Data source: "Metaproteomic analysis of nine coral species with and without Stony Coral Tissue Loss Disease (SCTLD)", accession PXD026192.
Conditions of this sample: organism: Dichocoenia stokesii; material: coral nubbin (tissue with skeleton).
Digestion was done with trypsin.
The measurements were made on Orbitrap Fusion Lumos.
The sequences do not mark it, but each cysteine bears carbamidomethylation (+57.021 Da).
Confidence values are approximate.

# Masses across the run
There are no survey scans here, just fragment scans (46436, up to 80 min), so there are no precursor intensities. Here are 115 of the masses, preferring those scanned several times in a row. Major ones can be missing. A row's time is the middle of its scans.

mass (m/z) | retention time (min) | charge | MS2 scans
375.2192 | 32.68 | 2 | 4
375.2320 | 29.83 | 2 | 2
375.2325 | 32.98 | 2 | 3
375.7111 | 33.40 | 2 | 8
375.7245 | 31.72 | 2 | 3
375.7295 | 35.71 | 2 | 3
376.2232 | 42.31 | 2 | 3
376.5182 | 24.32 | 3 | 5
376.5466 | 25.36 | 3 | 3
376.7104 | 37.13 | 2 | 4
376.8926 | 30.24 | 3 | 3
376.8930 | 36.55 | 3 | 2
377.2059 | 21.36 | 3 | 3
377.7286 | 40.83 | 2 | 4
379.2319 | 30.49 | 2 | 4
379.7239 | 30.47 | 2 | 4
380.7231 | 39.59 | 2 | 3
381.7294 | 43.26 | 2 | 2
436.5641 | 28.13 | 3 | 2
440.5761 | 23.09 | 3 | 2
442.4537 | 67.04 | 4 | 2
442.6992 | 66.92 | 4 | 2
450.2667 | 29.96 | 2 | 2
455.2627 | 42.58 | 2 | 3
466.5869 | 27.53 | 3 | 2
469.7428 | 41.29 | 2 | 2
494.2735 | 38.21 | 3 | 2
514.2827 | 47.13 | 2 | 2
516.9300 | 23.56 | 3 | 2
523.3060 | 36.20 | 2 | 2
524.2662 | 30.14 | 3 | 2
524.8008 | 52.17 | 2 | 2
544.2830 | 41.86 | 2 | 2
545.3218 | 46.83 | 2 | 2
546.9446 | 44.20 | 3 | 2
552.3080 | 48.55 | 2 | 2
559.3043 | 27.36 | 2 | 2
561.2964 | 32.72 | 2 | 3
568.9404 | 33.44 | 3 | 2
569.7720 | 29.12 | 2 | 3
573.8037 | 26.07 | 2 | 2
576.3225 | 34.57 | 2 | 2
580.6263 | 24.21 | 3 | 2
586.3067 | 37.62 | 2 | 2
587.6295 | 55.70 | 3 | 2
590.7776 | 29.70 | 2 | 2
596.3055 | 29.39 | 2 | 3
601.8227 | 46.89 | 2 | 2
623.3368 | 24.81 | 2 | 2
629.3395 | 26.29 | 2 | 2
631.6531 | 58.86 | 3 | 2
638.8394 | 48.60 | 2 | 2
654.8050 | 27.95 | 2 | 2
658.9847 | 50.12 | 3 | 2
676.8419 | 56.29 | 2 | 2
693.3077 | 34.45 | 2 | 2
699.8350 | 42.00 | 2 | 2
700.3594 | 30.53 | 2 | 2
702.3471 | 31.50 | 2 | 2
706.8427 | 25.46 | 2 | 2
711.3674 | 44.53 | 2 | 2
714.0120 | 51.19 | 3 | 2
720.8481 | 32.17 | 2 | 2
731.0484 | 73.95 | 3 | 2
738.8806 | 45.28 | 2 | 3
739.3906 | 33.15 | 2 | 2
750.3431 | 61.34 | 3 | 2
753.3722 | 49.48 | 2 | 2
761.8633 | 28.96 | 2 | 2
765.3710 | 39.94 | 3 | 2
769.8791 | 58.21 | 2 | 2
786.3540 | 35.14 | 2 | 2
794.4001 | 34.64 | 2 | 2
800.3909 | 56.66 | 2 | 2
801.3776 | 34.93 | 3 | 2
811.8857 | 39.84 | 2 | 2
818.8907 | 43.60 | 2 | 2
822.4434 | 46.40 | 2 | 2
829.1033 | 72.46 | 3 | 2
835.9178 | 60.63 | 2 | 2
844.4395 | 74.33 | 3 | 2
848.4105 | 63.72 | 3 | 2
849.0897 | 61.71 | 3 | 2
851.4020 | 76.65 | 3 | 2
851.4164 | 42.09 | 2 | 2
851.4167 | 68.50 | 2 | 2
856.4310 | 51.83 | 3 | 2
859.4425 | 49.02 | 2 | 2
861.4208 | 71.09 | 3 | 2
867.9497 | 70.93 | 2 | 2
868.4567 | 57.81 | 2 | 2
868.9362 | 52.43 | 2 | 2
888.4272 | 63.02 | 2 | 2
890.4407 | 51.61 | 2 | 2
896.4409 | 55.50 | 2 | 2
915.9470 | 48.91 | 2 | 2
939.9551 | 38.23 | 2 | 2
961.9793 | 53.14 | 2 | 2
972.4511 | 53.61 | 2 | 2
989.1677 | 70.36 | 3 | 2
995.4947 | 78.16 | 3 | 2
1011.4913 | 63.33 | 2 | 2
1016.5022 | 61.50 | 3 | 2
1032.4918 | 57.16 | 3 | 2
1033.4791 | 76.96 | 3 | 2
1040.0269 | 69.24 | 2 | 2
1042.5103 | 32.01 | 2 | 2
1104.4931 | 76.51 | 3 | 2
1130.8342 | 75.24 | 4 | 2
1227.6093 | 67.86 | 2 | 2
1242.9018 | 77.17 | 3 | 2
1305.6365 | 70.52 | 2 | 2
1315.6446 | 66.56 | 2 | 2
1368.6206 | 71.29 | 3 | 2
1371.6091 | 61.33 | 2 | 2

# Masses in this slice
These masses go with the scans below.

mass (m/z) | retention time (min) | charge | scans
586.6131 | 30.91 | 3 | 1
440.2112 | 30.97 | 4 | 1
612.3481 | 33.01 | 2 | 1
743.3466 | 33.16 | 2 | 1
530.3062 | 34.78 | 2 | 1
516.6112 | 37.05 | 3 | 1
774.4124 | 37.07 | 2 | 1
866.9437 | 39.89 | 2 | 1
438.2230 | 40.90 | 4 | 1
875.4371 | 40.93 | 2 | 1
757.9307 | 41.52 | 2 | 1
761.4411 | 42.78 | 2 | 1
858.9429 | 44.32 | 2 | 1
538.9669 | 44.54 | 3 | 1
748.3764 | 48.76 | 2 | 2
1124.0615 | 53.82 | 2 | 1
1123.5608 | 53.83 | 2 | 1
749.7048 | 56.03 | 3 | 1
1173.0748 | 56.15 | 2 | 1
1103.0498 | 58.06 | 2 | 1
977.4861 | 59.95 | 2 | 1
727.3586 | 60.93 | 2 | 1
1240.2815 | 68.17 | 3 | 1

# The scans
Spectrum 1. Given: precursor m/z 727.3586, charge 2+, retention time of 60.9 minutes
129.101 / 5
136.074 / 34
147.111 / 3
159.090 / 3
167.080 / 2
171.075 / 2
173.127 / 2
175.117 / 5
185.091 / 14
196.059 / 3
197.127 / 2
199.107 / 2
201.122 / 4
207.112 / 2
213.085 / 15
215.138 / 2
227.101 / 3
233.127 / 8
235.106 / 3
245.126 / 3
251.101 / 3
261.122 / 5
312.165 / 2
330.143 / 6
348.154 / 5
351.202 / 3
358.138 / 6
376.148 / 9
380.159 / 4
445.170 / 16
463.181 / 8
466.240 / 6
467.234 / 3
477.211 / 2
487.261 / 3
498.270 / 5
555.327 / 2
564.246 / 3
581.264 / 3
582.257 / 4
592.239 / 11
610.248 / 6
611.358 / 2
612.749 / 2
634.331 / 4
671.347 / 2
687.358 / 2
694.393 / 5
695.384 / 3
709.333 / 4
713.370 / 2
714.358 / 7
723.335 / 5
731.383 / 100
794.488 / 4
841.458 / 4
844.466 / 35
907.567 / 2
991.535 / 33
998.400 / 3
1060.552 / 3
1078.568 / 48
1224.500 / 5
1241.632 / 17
Assignment: N(+0.98)PYSFLPFGTGPR
Estimated probability: 98%
Ions assigned:
ion	m/z
y1	175.117
y5	487.261
y6	634.331
y7	731.383
y8	844.466
y9	991.535
y10	1078.568
y11	1241.632
b2	213.085
b3	376.148
b4	463.181
b5	610.248
b6	723.335
y3-NH3	312.165
y7-H2O	713.370
y7-NH3	714.358
y10-H2O	1060.552
b2-NH3	196.059
b3-H2O	358.138
b4-H2O	445.170
b5-H2O	592.239
a2	185.091
a3	348.154
a5	582.257
internal SF-CO	207.112
internal PY-CO	233.127
internal SF	235.106
internal PF	245.126
internal YS	251.101
internal PY	261.122
imm Y	136.074

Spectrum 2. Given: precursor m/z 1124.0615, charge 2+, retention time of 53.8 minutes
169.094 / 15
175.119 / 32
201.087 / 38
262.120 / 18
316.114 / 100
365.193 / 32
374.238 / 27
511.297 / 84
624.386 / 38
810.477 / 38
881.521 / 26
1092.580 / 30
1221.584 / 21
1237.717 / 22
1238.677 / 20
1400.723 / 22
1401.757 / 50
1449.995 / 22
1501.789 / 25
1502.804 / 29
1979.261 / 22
Assignment: AEDMANLTYLNEASVLHNLK at M+1
Estimated probability: 80%
Next best: AEDMANLTYLN(+0.98)EASVLHNLK (10%)
The 1 Da shift has two readings: isotope or deamidation.
Ions assigned, assuming the first:
ion	m/z
y3	374.238
y4	511.297
y5	624.386
y7	810.477
y8	881.521
y13	1501.789
b2	201.087
b3	316.114
internal LHN	365.193
y13 iso1	1502.804

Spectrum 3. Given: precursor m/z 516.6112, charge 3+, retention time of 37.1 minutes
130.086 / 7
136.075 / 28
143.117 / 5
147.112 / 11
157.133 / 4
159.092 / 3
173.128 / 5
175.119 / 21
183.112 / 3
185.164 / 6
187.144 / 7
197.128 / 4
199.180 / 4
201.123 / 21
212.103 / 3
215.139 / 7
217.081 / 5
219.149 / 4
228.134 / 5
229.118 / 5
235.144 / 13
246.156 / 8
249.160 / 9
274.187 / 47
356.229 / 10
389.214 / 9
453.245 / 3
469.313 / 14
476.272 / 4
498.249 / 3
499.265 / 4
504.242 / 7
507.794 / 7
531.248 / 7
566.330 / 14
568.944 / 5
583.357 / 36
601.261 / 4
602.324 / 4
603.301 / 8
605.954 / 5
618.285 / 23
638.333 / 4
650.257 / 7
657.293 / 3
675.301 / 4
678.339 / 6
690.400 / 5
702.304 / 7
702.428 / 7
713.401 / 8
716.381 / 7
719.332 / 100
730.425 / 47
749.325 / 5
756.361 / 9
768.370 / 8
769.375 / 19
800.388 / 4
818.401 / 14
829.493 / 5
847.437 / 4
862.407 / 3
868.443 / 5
Assignment: KGVAINFVTNDDVR
Estimated probability: 99%
Ions assigned:
ion	m/z
y1	175.119
y2	274.187
y3	389.214
y4	504.242
y5	618.285
y6	719.332
y7	818.401
b4	356.229
b5	469.313
b6	583.357
b7	730.425
b8	829.493
y5-NH3	601.261
y6-NH3	702.304
y7-H2O	800.388
b6-NH3	566.330
b7-NH3	713.401
a7	702.428
internal VT-CO	173.128
internal VT-H2O	183.112
internal VT	201.123
internal IN	228.134

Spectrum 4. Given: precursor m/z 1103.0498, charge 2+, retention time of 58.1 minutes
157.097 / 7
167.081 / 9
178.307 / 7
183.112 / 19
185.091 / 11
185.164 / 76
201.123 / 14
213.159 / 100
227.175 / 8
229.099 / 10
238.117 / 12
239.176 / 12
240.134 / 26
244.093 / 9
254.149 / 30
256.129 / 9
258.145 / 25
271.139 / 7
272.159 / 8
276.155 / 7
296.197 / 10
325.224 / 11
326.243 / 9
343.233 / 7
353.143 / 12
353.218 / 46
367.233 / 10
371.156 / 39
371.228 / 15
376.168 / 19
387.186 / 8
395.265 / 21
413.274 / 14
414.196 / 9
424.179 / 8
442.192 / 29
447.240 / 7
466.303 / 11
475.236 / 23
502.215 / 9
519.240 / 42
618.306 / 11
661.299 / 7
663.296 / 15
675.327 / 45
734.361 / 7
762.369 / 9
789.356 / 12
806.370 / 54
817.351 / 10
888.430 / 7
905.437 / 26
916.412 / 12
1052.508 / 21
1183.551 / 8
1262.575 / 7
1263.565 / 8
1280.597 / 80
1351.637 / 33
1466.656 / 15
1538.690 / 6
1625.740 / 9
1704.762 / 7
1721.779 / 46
Assignment: unknown

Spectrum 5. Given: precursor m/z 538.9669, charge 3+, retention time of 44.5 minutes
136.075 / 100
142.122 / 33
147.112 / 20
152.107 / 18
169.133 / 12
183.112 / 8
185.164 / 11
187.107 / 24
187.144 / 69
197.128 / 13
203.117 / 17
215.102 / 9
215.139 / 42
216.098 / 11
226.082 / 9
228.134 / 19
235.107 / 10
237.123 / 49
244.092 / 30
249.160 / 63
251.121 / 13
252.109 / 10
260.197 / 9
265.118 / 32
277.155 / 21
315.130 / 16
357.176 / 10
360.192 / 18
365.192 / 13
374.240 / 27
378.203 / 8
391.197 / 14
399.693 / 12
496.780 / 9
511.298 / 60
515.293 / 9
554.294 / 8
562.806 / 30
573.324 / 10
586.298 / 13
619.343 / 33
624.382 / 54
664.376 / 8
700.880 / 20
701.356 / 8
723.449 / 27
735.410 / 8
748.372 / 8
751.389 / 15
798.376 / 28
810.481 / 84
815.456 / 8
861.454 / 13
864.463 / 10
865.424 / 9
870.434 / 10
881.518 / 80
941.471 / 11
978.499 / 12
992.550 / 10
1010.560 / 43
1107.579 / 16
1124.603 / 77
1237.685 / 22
Assignment: LTYLNEASVLHNLK
Estimated probability: 99%
Ions assigned:
ion	m/z
y1	147.112
y2	260.197
y3	374.240
y4	511.298
y5	624.382
y6	723.449
y7	810.481
y8	881.518
y9	1010.560
y10	1124.603
y10(2+)	562.806
y11	1237.685
y11(2+)	619.343
y12(2+)	700.880
b2	215.139
b3	378.203
y9-H2O	992.550
y9-H2O(2+)	496.780
y10-NH3	1107.579
y10-NH3(2+)	554.294
b2-H2O	197.128
b3-H2O	360.192
a2	187.144
internal SV	187.107
internal NE-CO	216.098
internal NE-H2O	226.082
internal LN	228.134
internal TY-CO	237.123
internal NE	244.092
internal YL-CO	249.160
internal HN	252.109
internal TY	265.118
internal YL	277.155
internal NEA	315.130
internal LNE	357.176
internal LHN	365.192
internal YLN	391.197
imm Y	136.075

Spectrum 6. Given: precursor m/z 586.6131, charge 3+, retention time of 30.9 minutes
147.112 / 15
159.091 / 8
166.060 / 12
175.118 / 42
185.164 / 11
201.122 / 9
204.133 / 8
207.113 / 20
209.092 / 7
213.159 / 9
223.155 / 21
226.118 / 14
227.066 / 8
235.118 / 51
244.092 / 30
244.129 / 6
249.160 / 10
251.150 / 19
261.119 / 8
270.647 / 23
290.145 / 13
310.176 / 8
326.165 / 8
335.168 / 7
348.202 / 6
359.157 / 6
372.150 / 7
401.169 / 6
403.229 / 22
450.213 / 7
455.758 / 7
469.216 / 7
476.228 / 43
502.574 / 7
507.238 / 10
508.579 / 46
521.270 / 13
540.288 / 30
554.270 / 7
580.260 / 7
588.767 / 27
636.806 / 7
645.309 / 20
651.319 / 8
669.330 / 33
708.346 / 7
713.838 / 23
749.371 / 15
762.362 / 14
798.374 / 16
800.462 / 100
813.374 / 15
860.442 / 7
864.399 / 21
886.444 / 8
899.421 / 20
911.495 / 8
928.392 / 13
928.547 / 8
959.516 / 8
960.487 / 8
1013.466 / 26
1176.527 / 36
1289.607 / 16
Assignment: FSPHIYNTEEHIDR
Estimated probability: 99%
Ions assigned:
ion	m/z
y1	175.118
y2	290.145
y3	403.229
y4	540.288
y4(2+)	270.647
y5	669.330
y5(2+)	335.168
y6	798.374
y7	899.421
y7(2+)	450.213
y8	1013.466
y8(2+)	507.238
y9	1176.527
y9(2+)	588.767
y10	1289.607
y10(2+)	645.309
y11(2+)	713.838
y11(3+)	476.228
y12(2+)	762.362
y12(3+)	508.579
b4	469.216
y5-H2O	651.319
y5-H2O(2+)	326.165
a2	207.113
internal HI-CO	223.155
internal PH	235.118
internal HI	251.150
internal PHI	348.202

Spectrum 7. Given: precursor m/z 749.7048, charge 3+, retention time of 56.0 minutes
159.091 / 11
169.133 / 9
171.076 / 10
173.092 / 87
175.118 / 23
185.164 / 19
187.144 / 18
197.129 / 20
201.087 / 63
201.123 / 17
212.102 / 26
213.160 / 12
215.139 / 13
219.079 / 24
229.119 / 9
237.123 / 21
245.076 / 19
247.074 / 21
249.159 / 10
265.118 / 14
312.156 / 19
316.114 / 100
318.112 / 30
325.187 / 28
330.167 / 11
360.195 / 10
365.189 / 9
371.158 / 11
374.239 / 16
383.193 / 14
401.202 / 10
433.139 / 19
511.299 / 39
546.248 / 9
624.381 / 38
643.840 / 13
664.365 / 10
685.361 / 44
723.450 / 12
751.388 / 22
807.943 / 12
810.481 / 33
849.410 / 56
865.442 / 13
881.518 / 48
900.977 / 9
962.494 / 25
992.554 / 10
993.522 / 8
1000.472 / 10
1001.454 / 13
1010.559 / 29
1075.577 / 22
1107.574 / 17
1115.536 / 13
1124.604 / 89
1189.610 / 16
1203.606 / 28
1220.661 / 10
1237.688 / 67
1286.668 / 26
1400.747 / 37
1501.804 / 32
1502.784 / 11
Compared with scan 5, this peptide measures about 632.21 Da heavier. Recurring here: scan 5's y4, y5, y6, y7, y8, y9, y10 and y11.
Assignment: AEDMAN(+0.98)LTYLNEASVLHNLK
Estimated probability: 98%
Ions assigned:
ion	m/z
y3	374.239
y4	511.299
y5	624.381
y6	723.450
y7	810.481
y8	881.518
y9	1010.559
y10	1124.604
y11	1237.688
y12	1400.747
y13	1501.804
y14(2+)	807.943
y16(2+)	900.977
b2	201.087
b3	316.114
y9-H2O	992.554
y10-NH3	1107.574
y11-NH3	1220.661
a2	173.092
internal VL-CO	185.164
internal LT-CO	187.144
internal LT-H2O	197.129
internal N(+0.98)L-CO	201.123
internal VL	213.160
internal LT	215.139
internal DM-CO	219.079
internal N(+0.98)L	229.119
internal TY-CO	237.123
internal ED	245.076
internal DM	247.074
internal TY	265.118
internal N(+0.98)LT-H2O	312.156
internal DMA	318.112
internal N(+0.98)LT	330.167
internal AN(+0.98)LT	401.202
internal DMAN(+0.98)	433.139

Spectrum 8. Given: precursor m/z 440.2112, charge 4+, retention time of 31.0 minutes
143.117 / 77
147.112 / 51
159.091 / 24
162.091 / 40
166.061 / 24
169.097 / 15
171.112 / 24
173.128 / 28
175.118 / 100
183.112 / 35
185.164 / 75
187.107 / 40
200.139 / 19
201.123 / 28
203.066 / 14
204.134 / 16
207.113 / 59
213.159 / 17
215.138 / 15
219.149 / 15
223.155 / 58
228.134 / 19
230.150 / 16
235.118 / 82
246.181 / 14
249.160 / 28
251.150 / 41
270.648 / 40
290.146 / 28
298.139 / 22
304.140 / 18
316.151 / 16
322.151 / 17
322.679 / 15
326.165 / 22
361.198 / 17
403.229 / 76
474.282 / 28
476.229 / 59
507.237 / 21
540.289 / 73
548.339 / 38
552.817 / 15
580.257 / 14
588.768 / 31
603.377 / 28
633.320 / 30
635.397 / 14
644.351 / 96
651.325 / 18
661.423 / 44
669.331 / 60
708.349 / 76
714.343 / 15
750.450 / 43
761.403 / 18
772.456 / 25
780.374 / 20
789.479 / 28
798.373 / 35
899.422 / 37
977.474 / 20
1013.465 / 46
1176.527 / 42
Same neutral mass as scan 6, in a different charge state and at about the same time. Recurring here: scan 6's y5, y6, y7, y8, y8(2+), y9, y9(2+) and y11(3+).
Assignment: FSPHIYNTEEHIDR
Estimated probability: 99%
Ions assigned:
ion	m/z
y1	175.118
y2	290.146
y3	403.229
y4	540.289
y4(2+)	270.648
y5	669.331
y6	798.373
y7	899.422
y8	1013.465
y8(2+)	507.237
y9	1176.527
y9(2+)	588.768
y11(3+)	476.229
y5-H2O	651.325
y5-H2O(2+)	326.165
y9-NH3(2+)	580.257
a2	207.113
internal SPH-H2O	304.140
internal SPH	322.151

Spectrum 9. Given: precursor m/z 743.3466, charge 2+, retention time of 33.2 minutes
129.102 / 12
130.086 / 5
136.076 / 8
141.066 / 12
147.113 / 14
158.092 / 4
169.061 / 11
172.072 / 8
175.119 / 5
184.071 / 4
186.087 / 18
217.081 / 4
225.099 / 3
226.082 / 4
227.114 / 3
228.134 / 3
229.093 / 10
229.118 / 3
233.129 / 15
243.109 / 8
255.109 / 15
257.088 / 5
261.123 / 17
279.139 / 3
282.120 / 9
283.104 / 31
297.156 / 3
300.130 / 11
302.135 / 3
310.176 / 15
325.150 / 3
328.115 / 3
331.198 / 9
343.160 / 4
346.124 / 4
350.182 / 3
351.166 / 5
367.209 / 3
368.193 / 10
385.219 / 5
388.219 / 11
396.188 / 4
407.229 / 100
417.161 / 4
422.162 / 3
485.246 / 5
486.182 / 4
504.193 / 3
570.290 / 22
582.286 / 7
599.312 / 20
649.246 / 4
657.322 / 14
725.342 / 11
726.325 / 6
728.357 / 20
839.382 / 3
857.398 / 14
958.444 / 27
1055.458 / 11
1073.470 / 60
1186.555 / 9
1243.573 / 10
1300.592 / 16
Assignment: ANGGIDTEASYPYK
Estimated probability: 99%
Ions assigned:
ion	m/z
y1	147.113
y2	310.176
y3	407.229
y4	570.290
y5	657.322
y6	728.357
y7	857.398
y8	958.444
y9	1073.470
y10	1186.555
y11	1243.573
y12	1300.592
b2	186.087
b3	243.109
b4	300.130
y1-H2O	129.102
y1-NH3	130.086
y7-H2O	839.382
y9-H2O	1055.458
b2-NH3	169.061
b3-H2O	225.099
b3-NH3	226.082
b4-H2O	282.120
b4-NH3	283.104
b5-NH3	396.188
a2	158.092
internal NG	172.072
internal DT	217.081
internal GGI	228.134
internal NGG	229.093
internal ID	229.118
internal YP-CO	233.129
internal YP	261.123
internal TEA	302.135
internal DTE-H2O	328.115
internal GGID	343.160
internal DTE	346.124
internal DTEA	417.161
imm Y	136.076

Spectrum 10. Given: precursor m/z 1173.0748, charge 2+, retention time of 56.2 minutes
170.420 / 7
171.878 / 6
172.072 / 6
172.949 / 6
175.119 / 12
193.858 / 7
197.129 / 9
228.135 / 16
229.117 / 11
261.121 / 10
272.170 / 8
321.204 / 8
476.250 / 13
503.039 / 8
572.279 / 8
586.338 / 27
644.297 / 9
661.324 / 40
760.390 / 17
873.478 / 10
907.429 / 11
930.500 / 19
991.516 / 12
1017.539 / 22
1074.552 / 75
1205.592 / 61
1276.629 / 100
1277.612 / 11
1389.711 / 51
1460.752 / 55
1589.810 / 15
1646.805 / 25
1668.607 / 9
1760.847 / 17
Assignment: GLGLDENGEALAMGSGLVGQETAR
Estimated probability: 99%
Ions assigned:
ion	m/z
y1	175.119
y4	476.250
y6	661.324
y7	760.390
y8	873.478
y9	930.500
y10	1017.539
y11	1074.552
y12	1205.592
y13	1276.629
y14	1389.711
y15	1460.752
y16	1589.810
y17	1646.805
y18	1760.847
b3	228.135
y6-NH3	644.297
internal NG	172.072
internal LD	229.117

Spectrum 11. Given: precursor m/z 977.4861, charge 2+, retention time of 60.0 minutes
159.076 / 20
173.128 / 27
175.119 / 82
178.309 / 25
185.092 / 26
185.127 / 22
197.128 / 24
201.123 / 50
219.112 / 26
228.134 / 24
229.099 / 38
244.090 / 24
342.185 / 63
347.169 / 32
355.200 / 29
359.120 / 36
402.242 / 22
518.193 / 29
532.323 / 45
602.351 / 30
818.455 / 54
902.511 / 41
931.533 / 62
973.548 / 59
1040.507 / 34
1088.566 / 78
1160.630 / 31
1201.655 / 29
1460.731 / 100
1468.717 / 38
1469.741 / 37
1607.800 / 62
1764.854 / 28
Assignment: FAQFGSDLDAATQSLLNR
Estimated probability: 99%
Ions assigned:
ion	m/z
y1	175.119
y3	402.242
y5	602.351
y8	902.511
y9	973.548
y10	1088.566
y11	1201.655
y14	1460.731
y15	1607.800
b2	219.112
b3	347.169
internal SL-CO	173.128
internal SL	201.123
internal LN	228.134

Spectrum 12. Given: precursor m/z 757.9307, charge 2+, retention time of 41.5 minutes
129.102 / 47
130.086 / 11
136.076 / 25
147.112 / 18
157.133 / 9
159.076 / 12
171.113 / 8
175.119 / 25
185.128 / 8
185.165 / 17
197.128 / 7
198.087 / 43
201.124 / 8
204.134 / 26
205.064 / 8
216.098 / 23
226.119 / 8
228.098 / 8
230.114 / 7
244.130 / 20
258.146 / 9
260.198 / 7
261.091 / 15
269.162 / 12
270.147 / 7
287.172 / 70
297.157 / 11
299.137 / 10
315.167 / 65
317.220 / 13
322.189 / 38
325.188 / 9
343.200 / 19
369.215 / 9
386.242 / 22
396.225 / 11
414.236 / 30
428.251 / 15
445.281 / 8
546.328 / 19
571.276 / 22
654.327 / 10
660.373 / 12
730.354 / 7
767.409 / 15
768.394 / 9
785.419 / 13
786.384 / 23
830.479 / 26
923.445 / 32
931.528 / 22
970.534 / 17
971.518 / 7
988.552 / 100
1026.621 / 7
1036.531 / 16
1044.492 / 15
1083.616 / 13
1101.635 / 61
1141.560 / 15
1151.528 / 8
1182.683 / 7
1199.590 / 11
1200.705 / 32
Assignment: ASGVVIGTGLNTQIGK
Estimated probability: 99%
Ions assigned:
ion	m/z
y1	147.112
y2	204.134
y3	317.220
y4	445.281
y5	546.328
y6	660.373
y8	830.479
y9	931.528
y10	988.552
y11	1101.635
y12	1200.705
b2	159.076
b3	216.098
b4	315.167
b5	414.236
y1-H2O	129.102
y1-NH3	130.086
y4-NH3	428.251
y10-H2O	970.534
y10-NH3	971.518
y11-H2O	1083.616
y12-H2O	1182.683
b3-H2O	198.087
b4-H2O	297.157
b5-H2O	396.225
a4	287.172
a5	386.242
internal IG	171.113
internal SGV-H2O	226.119
internal TQ	230.114
internal SGV	244.130
internal TQI-H2O	325.188
internal TQI	343.200
Likely co-fragmented peptide: ASSAYIHFTTDFR/2 at m/z 758.36, with y1 175.119, y2 322.189, b7 730.354, y6 786.384, y7 923.445, y8 1036.531, y9 1199.590

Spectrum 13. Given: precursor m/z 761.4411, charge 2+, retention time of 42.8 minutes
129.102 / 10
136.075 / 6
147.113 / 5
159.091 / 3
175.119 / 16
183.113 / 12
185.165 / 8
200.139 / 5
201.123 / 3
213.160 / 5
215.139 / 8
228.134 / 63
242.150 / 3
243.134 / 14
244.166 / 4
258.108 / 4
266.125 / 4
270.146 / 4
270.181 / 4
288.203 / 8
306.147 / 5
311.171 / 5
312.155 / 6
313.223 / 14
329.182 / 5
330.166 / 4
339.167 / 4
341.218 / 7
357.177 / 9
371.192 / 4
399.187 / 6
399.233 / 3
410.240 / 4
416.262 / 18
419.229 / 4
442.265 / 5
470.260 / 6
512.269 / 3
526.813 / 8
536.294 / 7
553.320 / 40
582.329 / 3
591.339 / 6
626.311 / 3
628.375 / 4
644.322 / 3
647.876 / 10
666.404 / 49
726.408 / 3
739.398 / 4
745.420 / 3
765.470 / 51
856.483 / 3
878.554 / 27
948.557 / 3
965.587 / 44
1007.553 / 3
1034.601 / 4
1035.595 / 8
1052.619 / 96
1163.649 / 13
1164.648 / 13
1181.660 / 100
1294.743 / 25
Assignment: AGVIESSLVLHQLR
Estimated probability: 99%
Ions assigned:
ion	m/z
y1	175.119
y2	288.203
y3	416.262
y4	553.320
y5	666.404
y6	765.470
y7	878.554
y8	965.587
y9	1052.619
y9(2+)	526.813
y10	1181.660
y10(2+)	591.339
y11	1294.743
y11(2+)	647.876
b3	228.134
b4	341.218
b5	470.260
b7	644.322
b9	856.483
y3-NH3	399.233
y4-NH3	536.294
y8-NH3	948.557
y9-H2O	1034.601
y9-NH3	1035.595
y10-H2O	1163.649
y10-H2O(2+)	582.329
b7-H2O	626.311
b8-H2O	739.398
a3	200.139
a4	313.223
a5	442.265
internal SL-H2O	183.113
internal VI-CO	185.165
internal SL	201.123
internal VI	213.160
internal IE-CO	215.139
internal QL	242.150
internal IE	243.134
internal HQ	266.125
internal GVI	270.181
internal IES-H2O	312.155
internal IES	330.166
y10-H2O iso1	1164.648

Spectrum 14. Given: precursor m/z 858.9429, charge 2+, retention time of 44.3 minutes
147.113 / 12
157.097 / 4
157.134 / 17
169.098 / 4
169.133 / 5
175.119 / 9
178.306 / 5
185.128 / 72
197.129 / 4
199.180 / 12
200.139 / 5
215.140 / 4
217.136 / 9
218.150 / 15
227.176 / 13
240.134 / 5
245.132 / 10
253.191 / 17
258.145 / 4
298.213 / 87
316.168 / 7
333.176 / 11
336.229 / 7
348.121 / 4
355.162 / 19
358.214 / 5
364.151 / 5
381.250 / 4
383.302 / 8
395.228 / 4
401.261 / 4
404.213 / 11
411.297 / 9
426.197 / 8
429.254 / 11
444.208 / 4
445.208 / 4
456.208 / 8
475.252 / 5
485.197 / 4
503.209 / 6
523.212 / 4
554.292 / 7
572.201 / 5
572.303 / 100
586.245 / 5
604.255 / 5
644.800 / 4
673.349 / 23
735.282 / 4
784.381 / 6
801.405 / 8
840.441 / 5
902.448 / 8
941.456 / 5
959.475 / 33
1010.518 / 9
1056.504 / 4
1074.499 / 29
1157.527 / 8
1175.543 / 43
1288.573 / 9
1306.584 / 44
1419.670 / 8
Assignment: IAMLITDGTQTPAADAK
Estimated probability: 99%
Ions assigned:
ion	m/z
y1	147.113
y2	218.150
y3	333.176
y4	404.213
y5	475.252
y6	572.303
y7	673.349
y8	801.405
y9	902.448
y10	959.475
y11	1074.499
y12	1175.543
b2	185.128
b3	316.168
b4	429.254
y2-H2O	200.139
y6-H2O	554.292
y8-NH3	784.381
y10-H2O	941.456
y11-H2O	1056.504
y12-H2O	1157.527
a2	157.134
internal PA	169.098
internal IT-H2O	197.129
internal LI-CO	199.180
internal IT	215.140
internal ML-CO	217.136
internal LI	227.176
internal PAA	240.134
internal ML	245.132
internal PAAD	355.162
internal MLI	358.214
internal PAADA	426.197

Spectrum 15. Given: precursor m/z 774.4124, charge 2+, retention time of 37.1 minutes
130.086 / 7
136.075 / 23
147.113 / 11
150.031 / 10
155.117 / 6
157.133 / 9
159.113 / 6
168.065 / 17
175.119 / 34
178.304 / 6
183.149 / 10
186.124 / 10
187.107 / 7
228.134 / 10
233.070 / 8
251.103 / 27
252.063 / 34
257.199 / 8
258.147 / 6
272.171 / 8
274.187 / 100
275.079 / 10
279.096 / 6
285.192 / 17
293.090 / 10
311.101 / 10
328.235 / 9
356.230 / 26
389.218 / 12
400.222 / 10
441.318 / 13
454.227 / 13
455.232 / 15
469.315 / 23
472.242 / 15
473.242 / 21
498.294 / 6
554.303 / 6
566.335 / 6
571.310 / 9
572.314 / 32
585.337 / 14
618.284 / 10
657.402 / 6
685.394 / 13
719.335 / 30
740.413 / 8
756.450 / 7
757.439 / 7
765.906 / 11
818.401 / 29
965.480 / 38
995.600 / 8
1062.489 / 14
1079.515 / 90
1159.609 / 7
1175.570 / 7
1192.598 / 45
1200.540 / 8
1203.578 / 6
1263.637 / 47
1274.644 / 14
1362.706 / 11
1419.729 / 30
Same neutral mass as scan 3, at another charge and at about the same time. Shared peaks include scan 3's b4, b5, y1, y2, y3, y5, y6 and y7.
Assignment: KGVAINFVTNDDVR
Estimated probability: 99%
Ions assigned:
ion	m/z
y1	175.119
y2	274.187
y3	389.218
y5	618.284
y6	719.335
y7	818.401
y8	965.480
y9	1079.515
y10	1192.598
y11	1263.637
y12	1362.706
y13	1419.729
b2	186.124
b3	285.192
b4	356.230
b5	469.315
b11	1159.609
b12	1274.644
y9-NH3	1062.489
y10-NH3	1175.570
b6-NH3	566.335
b11-H2O(2+)	571.310
a3	257.199
a4	328.235
a5	441.318
parent-NH3(2+)	765.906
internal IN	228.134

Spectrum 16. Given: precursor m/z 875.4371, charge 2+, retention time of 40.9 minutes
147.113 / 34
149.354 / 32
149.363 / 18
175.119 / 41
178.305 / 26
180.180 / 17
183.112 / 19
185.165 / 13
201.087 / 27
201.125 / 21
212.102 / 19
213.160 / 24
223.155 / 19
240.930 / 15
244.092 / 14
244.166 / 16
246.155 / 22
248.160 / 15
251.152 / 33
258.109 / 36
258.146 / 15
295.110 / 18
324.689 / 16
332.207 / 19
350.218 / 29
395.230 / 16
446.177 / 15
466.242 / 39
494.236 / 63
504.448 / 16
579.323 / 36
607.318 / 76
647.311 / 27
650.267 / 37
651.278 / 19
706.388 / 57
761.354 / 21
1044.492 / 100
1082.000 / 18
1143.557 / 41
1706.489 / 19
Assignment: GAEVHLVPWNHDFTK
Estimated probability: 99%
Ions assigned:
ion	m/z
y1	147.113
y2	248.160
y3	395.230
y5	647.311
y6	761.354
y8	1044.492
y9	1143.557
b3	258.109
b5	494.236
b6	607.318
b7	706.388
a5	466.242
a6	579.323
internal LV-CO	185.165
internal AE	201.087
internal LV	213.160
internal HL-CO	223.155
internal HL	251.152
internal VHL	350.218
internal PWNHD	650.267

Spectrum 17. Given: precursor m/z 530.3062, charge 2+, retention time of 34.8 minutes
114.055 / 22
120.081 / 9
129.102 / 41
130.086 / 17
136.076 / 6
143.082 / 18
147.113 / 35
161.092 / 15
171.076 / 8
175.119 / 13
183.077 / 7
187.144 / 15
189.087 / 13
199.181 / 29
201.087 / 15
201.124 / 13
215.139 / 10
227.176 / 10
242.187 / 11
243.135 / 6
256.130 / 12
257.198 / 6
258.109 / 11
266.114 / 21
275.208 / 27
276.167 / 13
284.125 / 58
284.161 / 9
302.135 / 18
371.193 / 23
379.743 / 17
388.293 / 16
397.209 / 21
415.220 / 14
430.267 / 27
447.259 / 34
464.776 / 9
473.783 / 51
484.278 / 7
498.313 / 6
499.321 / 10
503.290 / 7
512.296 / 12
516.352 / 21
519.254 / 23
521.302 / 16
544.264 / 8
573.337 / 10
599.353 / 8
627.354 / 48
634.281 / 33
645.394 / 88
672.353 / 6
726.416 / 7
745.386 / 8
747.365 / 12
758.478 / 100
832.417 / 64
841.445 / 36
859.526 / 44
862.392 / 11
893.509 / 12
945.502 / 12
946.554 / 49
Assignment: (+42.01)-ASTLEQLKK
Estimated probability: 99%
Ions assigned:
ion	m/z
y1	147.113
y2	275.208
y3	388.293
y4	516.352
y5	645.394
y6	758.478
y6(2+)	379.743
y7	859.526
y7(2+)	430.267
y8	946.554
y8(2+)	473.783
b1	114.055
b2	201.087
b3	302.135
b4	415.220
b5	544.264
y1-H2O	129.102
y1-NH3	130.086
y2-H2O	257.198
y4-NH3	499.321
y8-H2O(2+)	464.776
b2-H2O	183.077
b3-H2O	284.125
b4-H2O	397.209
parent-H2O(2+)	521.302
internal ST-CO	161.092
internal ST-H2O	171.076
internal TL-CO	187.144
internal ST	189.087
internal TL	215.139
internal LK	242.187
internal LE	243.135
internal EQ	258.109
internal LEQ	371.193
internal LEQL	484.278
Likely co-fragmented peptide: VRELEVDLDNETR/3 at m/z 529.94, with y1 175.119, y2 276.167, y4 519.254, y5 634.281, b6 726.416, y6 747.365, b7 841.445, y7 862.392

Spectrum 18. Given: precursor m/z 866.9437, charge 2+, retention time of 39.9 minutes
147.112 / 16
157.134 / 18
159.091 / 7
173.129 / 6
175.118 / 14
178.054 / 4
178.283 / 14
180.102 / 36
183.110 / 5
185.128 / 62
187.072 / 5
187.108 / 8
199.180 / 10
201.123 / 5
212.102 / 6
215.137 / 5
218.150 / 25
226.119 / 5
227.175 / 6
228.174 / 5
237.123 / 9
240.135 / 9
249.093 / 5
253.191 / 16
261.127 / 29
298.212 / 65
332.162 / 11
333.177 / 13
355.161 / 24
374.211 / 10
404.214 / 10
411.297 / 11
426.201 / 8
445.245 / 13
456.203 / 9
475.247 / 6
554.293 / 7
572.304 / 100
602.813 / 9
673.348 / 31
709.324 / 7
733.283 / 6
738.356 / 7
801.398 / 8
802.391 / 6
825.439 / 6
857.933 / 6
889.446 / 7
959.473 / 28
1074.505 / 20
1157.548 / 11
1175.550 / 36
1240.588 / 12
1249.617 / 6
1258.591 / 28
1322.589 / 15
Against scan 14, the neutral mass is about 16.00 Da heavier. The peaks in common include that scan's y4, y5, y6, y7, y8, y10, y11 and y12. Shifted by that mass: scan 14's b3 to 332.162, b4 to 445.245.
Assignment: IAM(+15.99)LITDGTQTPAADAK
Estimated probability: 99%
Ions assigned:
ion	m/z
y1	147.112
y2	218.150
y3	333.177
y4	404.214
y5	475.247
y6	572.304
y7	673.348
y8	801.398
y10	959.473
y11	1074.505
y12	1175.550
b2	185.128
b3	332.162
b4	445.245
y2-NH3	201.123
y6-H2O	554.293
y12-H2O	1157.548
a2	157.134
parent-H2O(2+)	857.933
internal AD	187.072
internal LI-CO	199.180
internal IT	215.137
internal LI	227.175
internal PAA	240.135
internal M(+15.99)L	261.127
internal PAAD	355.161
internal M(+15.99)LI	374.211
internal PAADA	426.201

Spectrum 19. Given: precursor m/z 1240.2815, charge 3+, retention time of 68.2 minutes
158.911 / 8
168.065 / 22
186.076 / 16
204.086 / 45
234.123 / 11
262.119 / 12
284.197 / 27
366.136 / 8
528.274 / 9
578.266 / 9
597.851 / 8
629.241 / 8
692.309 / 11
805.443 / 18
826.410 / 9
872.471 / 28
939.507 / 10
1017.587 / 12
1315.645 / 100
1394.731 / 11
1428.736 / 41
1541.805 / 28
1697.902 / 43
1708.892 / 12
Assignment: no peptide assigned

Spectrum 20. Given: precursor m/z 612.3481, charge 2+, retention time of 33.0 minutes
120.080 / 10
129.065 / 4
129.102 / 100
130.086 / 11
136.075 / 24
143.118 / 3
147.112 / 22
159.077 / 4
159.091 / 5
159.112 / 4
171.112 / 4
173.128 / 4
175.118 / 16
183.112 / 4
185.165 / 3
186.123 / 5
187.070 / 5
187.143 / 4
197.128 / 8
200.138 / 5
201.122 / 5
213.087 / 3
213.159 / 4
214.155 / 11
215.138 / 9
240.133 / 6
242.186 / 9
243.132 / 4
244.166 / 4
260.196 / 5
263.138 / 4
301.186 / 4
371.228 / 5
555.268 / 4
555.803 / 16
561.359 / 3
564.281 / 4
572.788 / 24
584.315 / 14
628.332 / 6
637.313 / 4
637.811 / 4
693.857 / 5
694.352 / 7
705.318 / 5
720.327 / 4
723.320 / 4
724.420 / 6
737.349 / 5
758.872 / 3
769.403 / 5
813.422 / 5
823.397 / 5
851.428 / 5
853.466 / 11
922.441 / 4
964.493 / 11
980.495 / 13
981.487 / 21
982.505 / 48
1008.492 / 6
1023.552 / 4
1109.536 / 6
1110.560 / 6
Assignment: LKEEYTSLIK
Estimated probability: 99%
Ions assigned:
ion	m/z
y1	147.112
y2	260.196
y5	561.359
y6	724.420
y7	853.466
y8	982.505
y9(2+)	555.803
b2	242.186
b3	371.228
b8	964.493
y1-H2O	129.102
y1-NH3	130.086
imm Y	136.075

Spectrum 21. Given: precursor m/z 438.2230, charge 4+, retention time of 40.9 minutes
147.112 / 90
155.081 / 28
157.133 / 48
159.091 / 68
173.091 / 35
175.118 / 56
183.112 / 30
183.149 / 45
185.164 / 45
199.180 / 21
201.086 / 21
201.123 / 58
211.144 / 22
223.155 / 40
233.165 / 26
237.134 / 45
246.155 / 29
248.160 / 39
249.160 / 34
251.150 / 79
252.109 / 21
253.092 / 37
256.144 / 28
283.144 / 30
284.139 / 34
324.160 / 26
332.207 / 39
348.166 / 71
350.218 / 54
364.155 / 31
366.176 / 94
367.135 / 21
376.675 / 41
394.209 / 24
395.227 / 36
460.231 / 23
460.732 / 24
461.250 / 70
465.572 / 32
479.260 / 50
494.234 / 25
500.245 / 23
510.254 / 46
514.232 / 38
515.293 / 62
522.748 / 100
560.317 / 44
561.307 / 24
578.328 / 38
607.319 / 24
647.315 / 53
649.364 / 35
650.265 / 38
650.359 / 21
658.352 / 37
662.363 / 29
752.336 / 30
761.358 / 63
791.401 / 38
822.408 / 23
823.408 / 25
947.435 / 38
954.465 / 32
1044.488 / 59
The same neutral mass as scan 16, in a different charge state and at about the same time. Shared peaks include that scan's b5, b6, y1, y2, y3, y5, y6 and y8.
Assignment: GAEVHLVPWNHDFTK
Estimated probability: 99%
Ions assigned:
ion	m/z
y1	147.112
y2	248.160
y3	395.227
y4	510.254
y5	647.315
y5(2+)	324.160
y6	761.358
y7	947.435
y8	1044.488
y8(2+)	522.748
b5	494.234
b6	607.319
y8-NH3(2+)	514.232
internal EVH-H2O	348.166
internal VHL	350.218
internal EVH	366.176
internal NHD	367.135
internal EVHL	479.260
internal PWNHD	650.265
imm W	159.091

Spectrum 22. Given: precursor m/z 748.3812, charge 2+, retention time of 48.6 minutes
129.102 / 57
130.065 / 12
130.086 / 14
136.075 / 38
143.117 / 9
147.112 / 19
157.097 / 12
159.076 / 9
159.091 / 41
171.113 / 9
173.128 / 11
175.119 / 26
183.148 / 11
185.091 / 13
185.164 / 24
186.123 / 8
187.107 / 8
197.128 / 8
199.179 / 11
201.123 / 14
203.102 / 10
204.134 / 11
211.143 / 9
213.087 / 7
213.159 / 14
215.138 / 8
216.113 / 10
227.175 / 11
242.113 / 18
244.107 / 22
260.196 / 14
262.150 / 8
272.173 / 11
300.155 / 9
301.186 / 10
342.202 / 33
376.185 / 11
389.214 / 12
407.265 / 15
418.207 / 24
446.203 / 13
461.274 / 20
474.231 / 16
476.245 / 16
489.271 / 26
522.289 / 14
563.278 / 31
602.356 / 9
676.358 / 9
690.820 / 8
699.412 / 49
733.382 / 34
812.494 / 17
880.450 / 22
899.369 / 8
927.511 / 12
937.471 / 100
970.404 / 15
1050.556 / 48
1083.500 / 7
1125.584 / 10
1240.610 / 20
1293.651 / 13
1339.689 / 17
Assignment: TTGWIGFGISSGQGK
Estimated probability: 99%
Ions assigned:
ion	m/z
y1	147.112
y2	204.134
y4	389.214
y5	476.245
y6	563.278
y7	676.358
y8	733.382
y9	880.450
y10	937.471
y11	1050.556
y13	1293.651
b2	203.102
b4	446.203
y1-H2O	129.102
y1-NH3	130.086
y2-H2O	186.123
y2-NH3	187.107
b2-H2O	185.091
b3-H2O	242.113
a4	418.207
imm W	159.091

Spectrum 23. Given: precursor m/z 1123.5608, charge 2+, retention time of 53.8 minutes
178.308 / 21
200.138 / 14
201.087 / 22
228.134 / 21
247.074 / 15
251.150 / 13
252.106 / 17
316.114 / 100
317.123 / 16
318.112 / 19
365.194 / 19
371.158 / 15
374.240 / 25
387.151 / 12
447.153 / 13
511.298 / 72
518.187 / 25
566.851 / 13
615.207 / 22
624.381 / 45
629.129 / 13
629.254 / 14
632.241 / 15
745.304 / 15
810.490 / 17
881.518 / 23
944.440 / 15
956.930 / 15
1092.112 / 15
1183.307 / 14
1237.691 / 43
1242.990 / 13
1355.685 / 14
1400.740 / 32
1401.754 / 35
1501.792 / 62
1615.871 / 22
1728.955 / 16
Against scan 7, the neutral mass is about 0.99 Da lighter. Recurring here: scan 7's y3, y4, y5, y7, y8, y11, y12 and y13.
Assignment: AEDMANLTYLNEASVLHNLK
Estimated probability: 99%
Ions assigned:
ion	m/z
y3	374.240
y4	511.298
y5	624.381
y7	810.490
y8	881.518
y11	1237.691
y12	1400.740
y13	1501.792
b2	201.087
b3	316.114
b4	447.153
b5	518.187
b6	632.241
b6-NH3	615.207
internal NL-CO	200.138
internal NL	228.134
internal DM	247.074
internal LH	251.150
internal DMA	318.112
internal LHN	365.194
y12 iso1	1401.754

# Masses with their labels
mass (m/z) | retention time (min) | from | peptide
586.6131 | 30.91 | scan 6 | FSPHIYNTEEHIDR
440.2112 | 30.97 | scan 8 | FSPHIYNTEEHIDR
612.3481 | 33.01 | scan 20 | LKEEYTSLIK
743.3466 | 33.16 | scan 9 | ANGGIDTEASYPYK
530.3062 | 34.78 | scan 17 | (+42.01)-ASTLEQLKK
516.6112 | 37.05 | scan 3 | KGVAINFVTNDDVR
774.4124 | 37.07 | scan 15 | KGVAINFVTNDDVR
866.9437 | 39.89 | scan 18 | IAM(+15.99)LITDGTQTPAADAK
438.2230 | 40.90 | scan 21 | GAEVHLVPWNHDFTK
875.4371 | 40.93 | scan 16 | GAEVHLVPWNHDFTK
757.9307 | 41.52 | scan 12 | ASGVVIGTGLNTQIGK
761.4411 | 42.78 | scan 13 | AGVIESSLVLHQLR
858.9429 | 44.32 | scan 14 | IAMLITDGTQTPAADAK
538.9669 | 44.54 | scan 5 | LTYLNEASVLHNLK
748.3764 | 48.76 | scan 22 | TTGWIGFGISSGQGK
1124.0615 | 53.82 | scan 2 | AEDMANLTYLNEASVLHNLK at M+1 (uncertain)
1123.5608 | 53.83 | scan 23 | AEDMANLTYLNEASVLHNLK
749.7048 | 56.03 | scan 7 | AEDMAN(+0.98)LTYLNEASVLHNLK
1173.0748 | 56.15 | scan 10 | GLGLDENGEALAMGSGLVGQETAR
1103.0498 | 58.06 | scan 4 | no label
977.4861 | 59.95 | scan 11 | FAQFGSDLDAATQSLLNR
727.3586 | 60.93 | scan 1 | N(+0.98)PYSFLPFGTGPR
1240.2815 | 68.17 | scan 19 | no label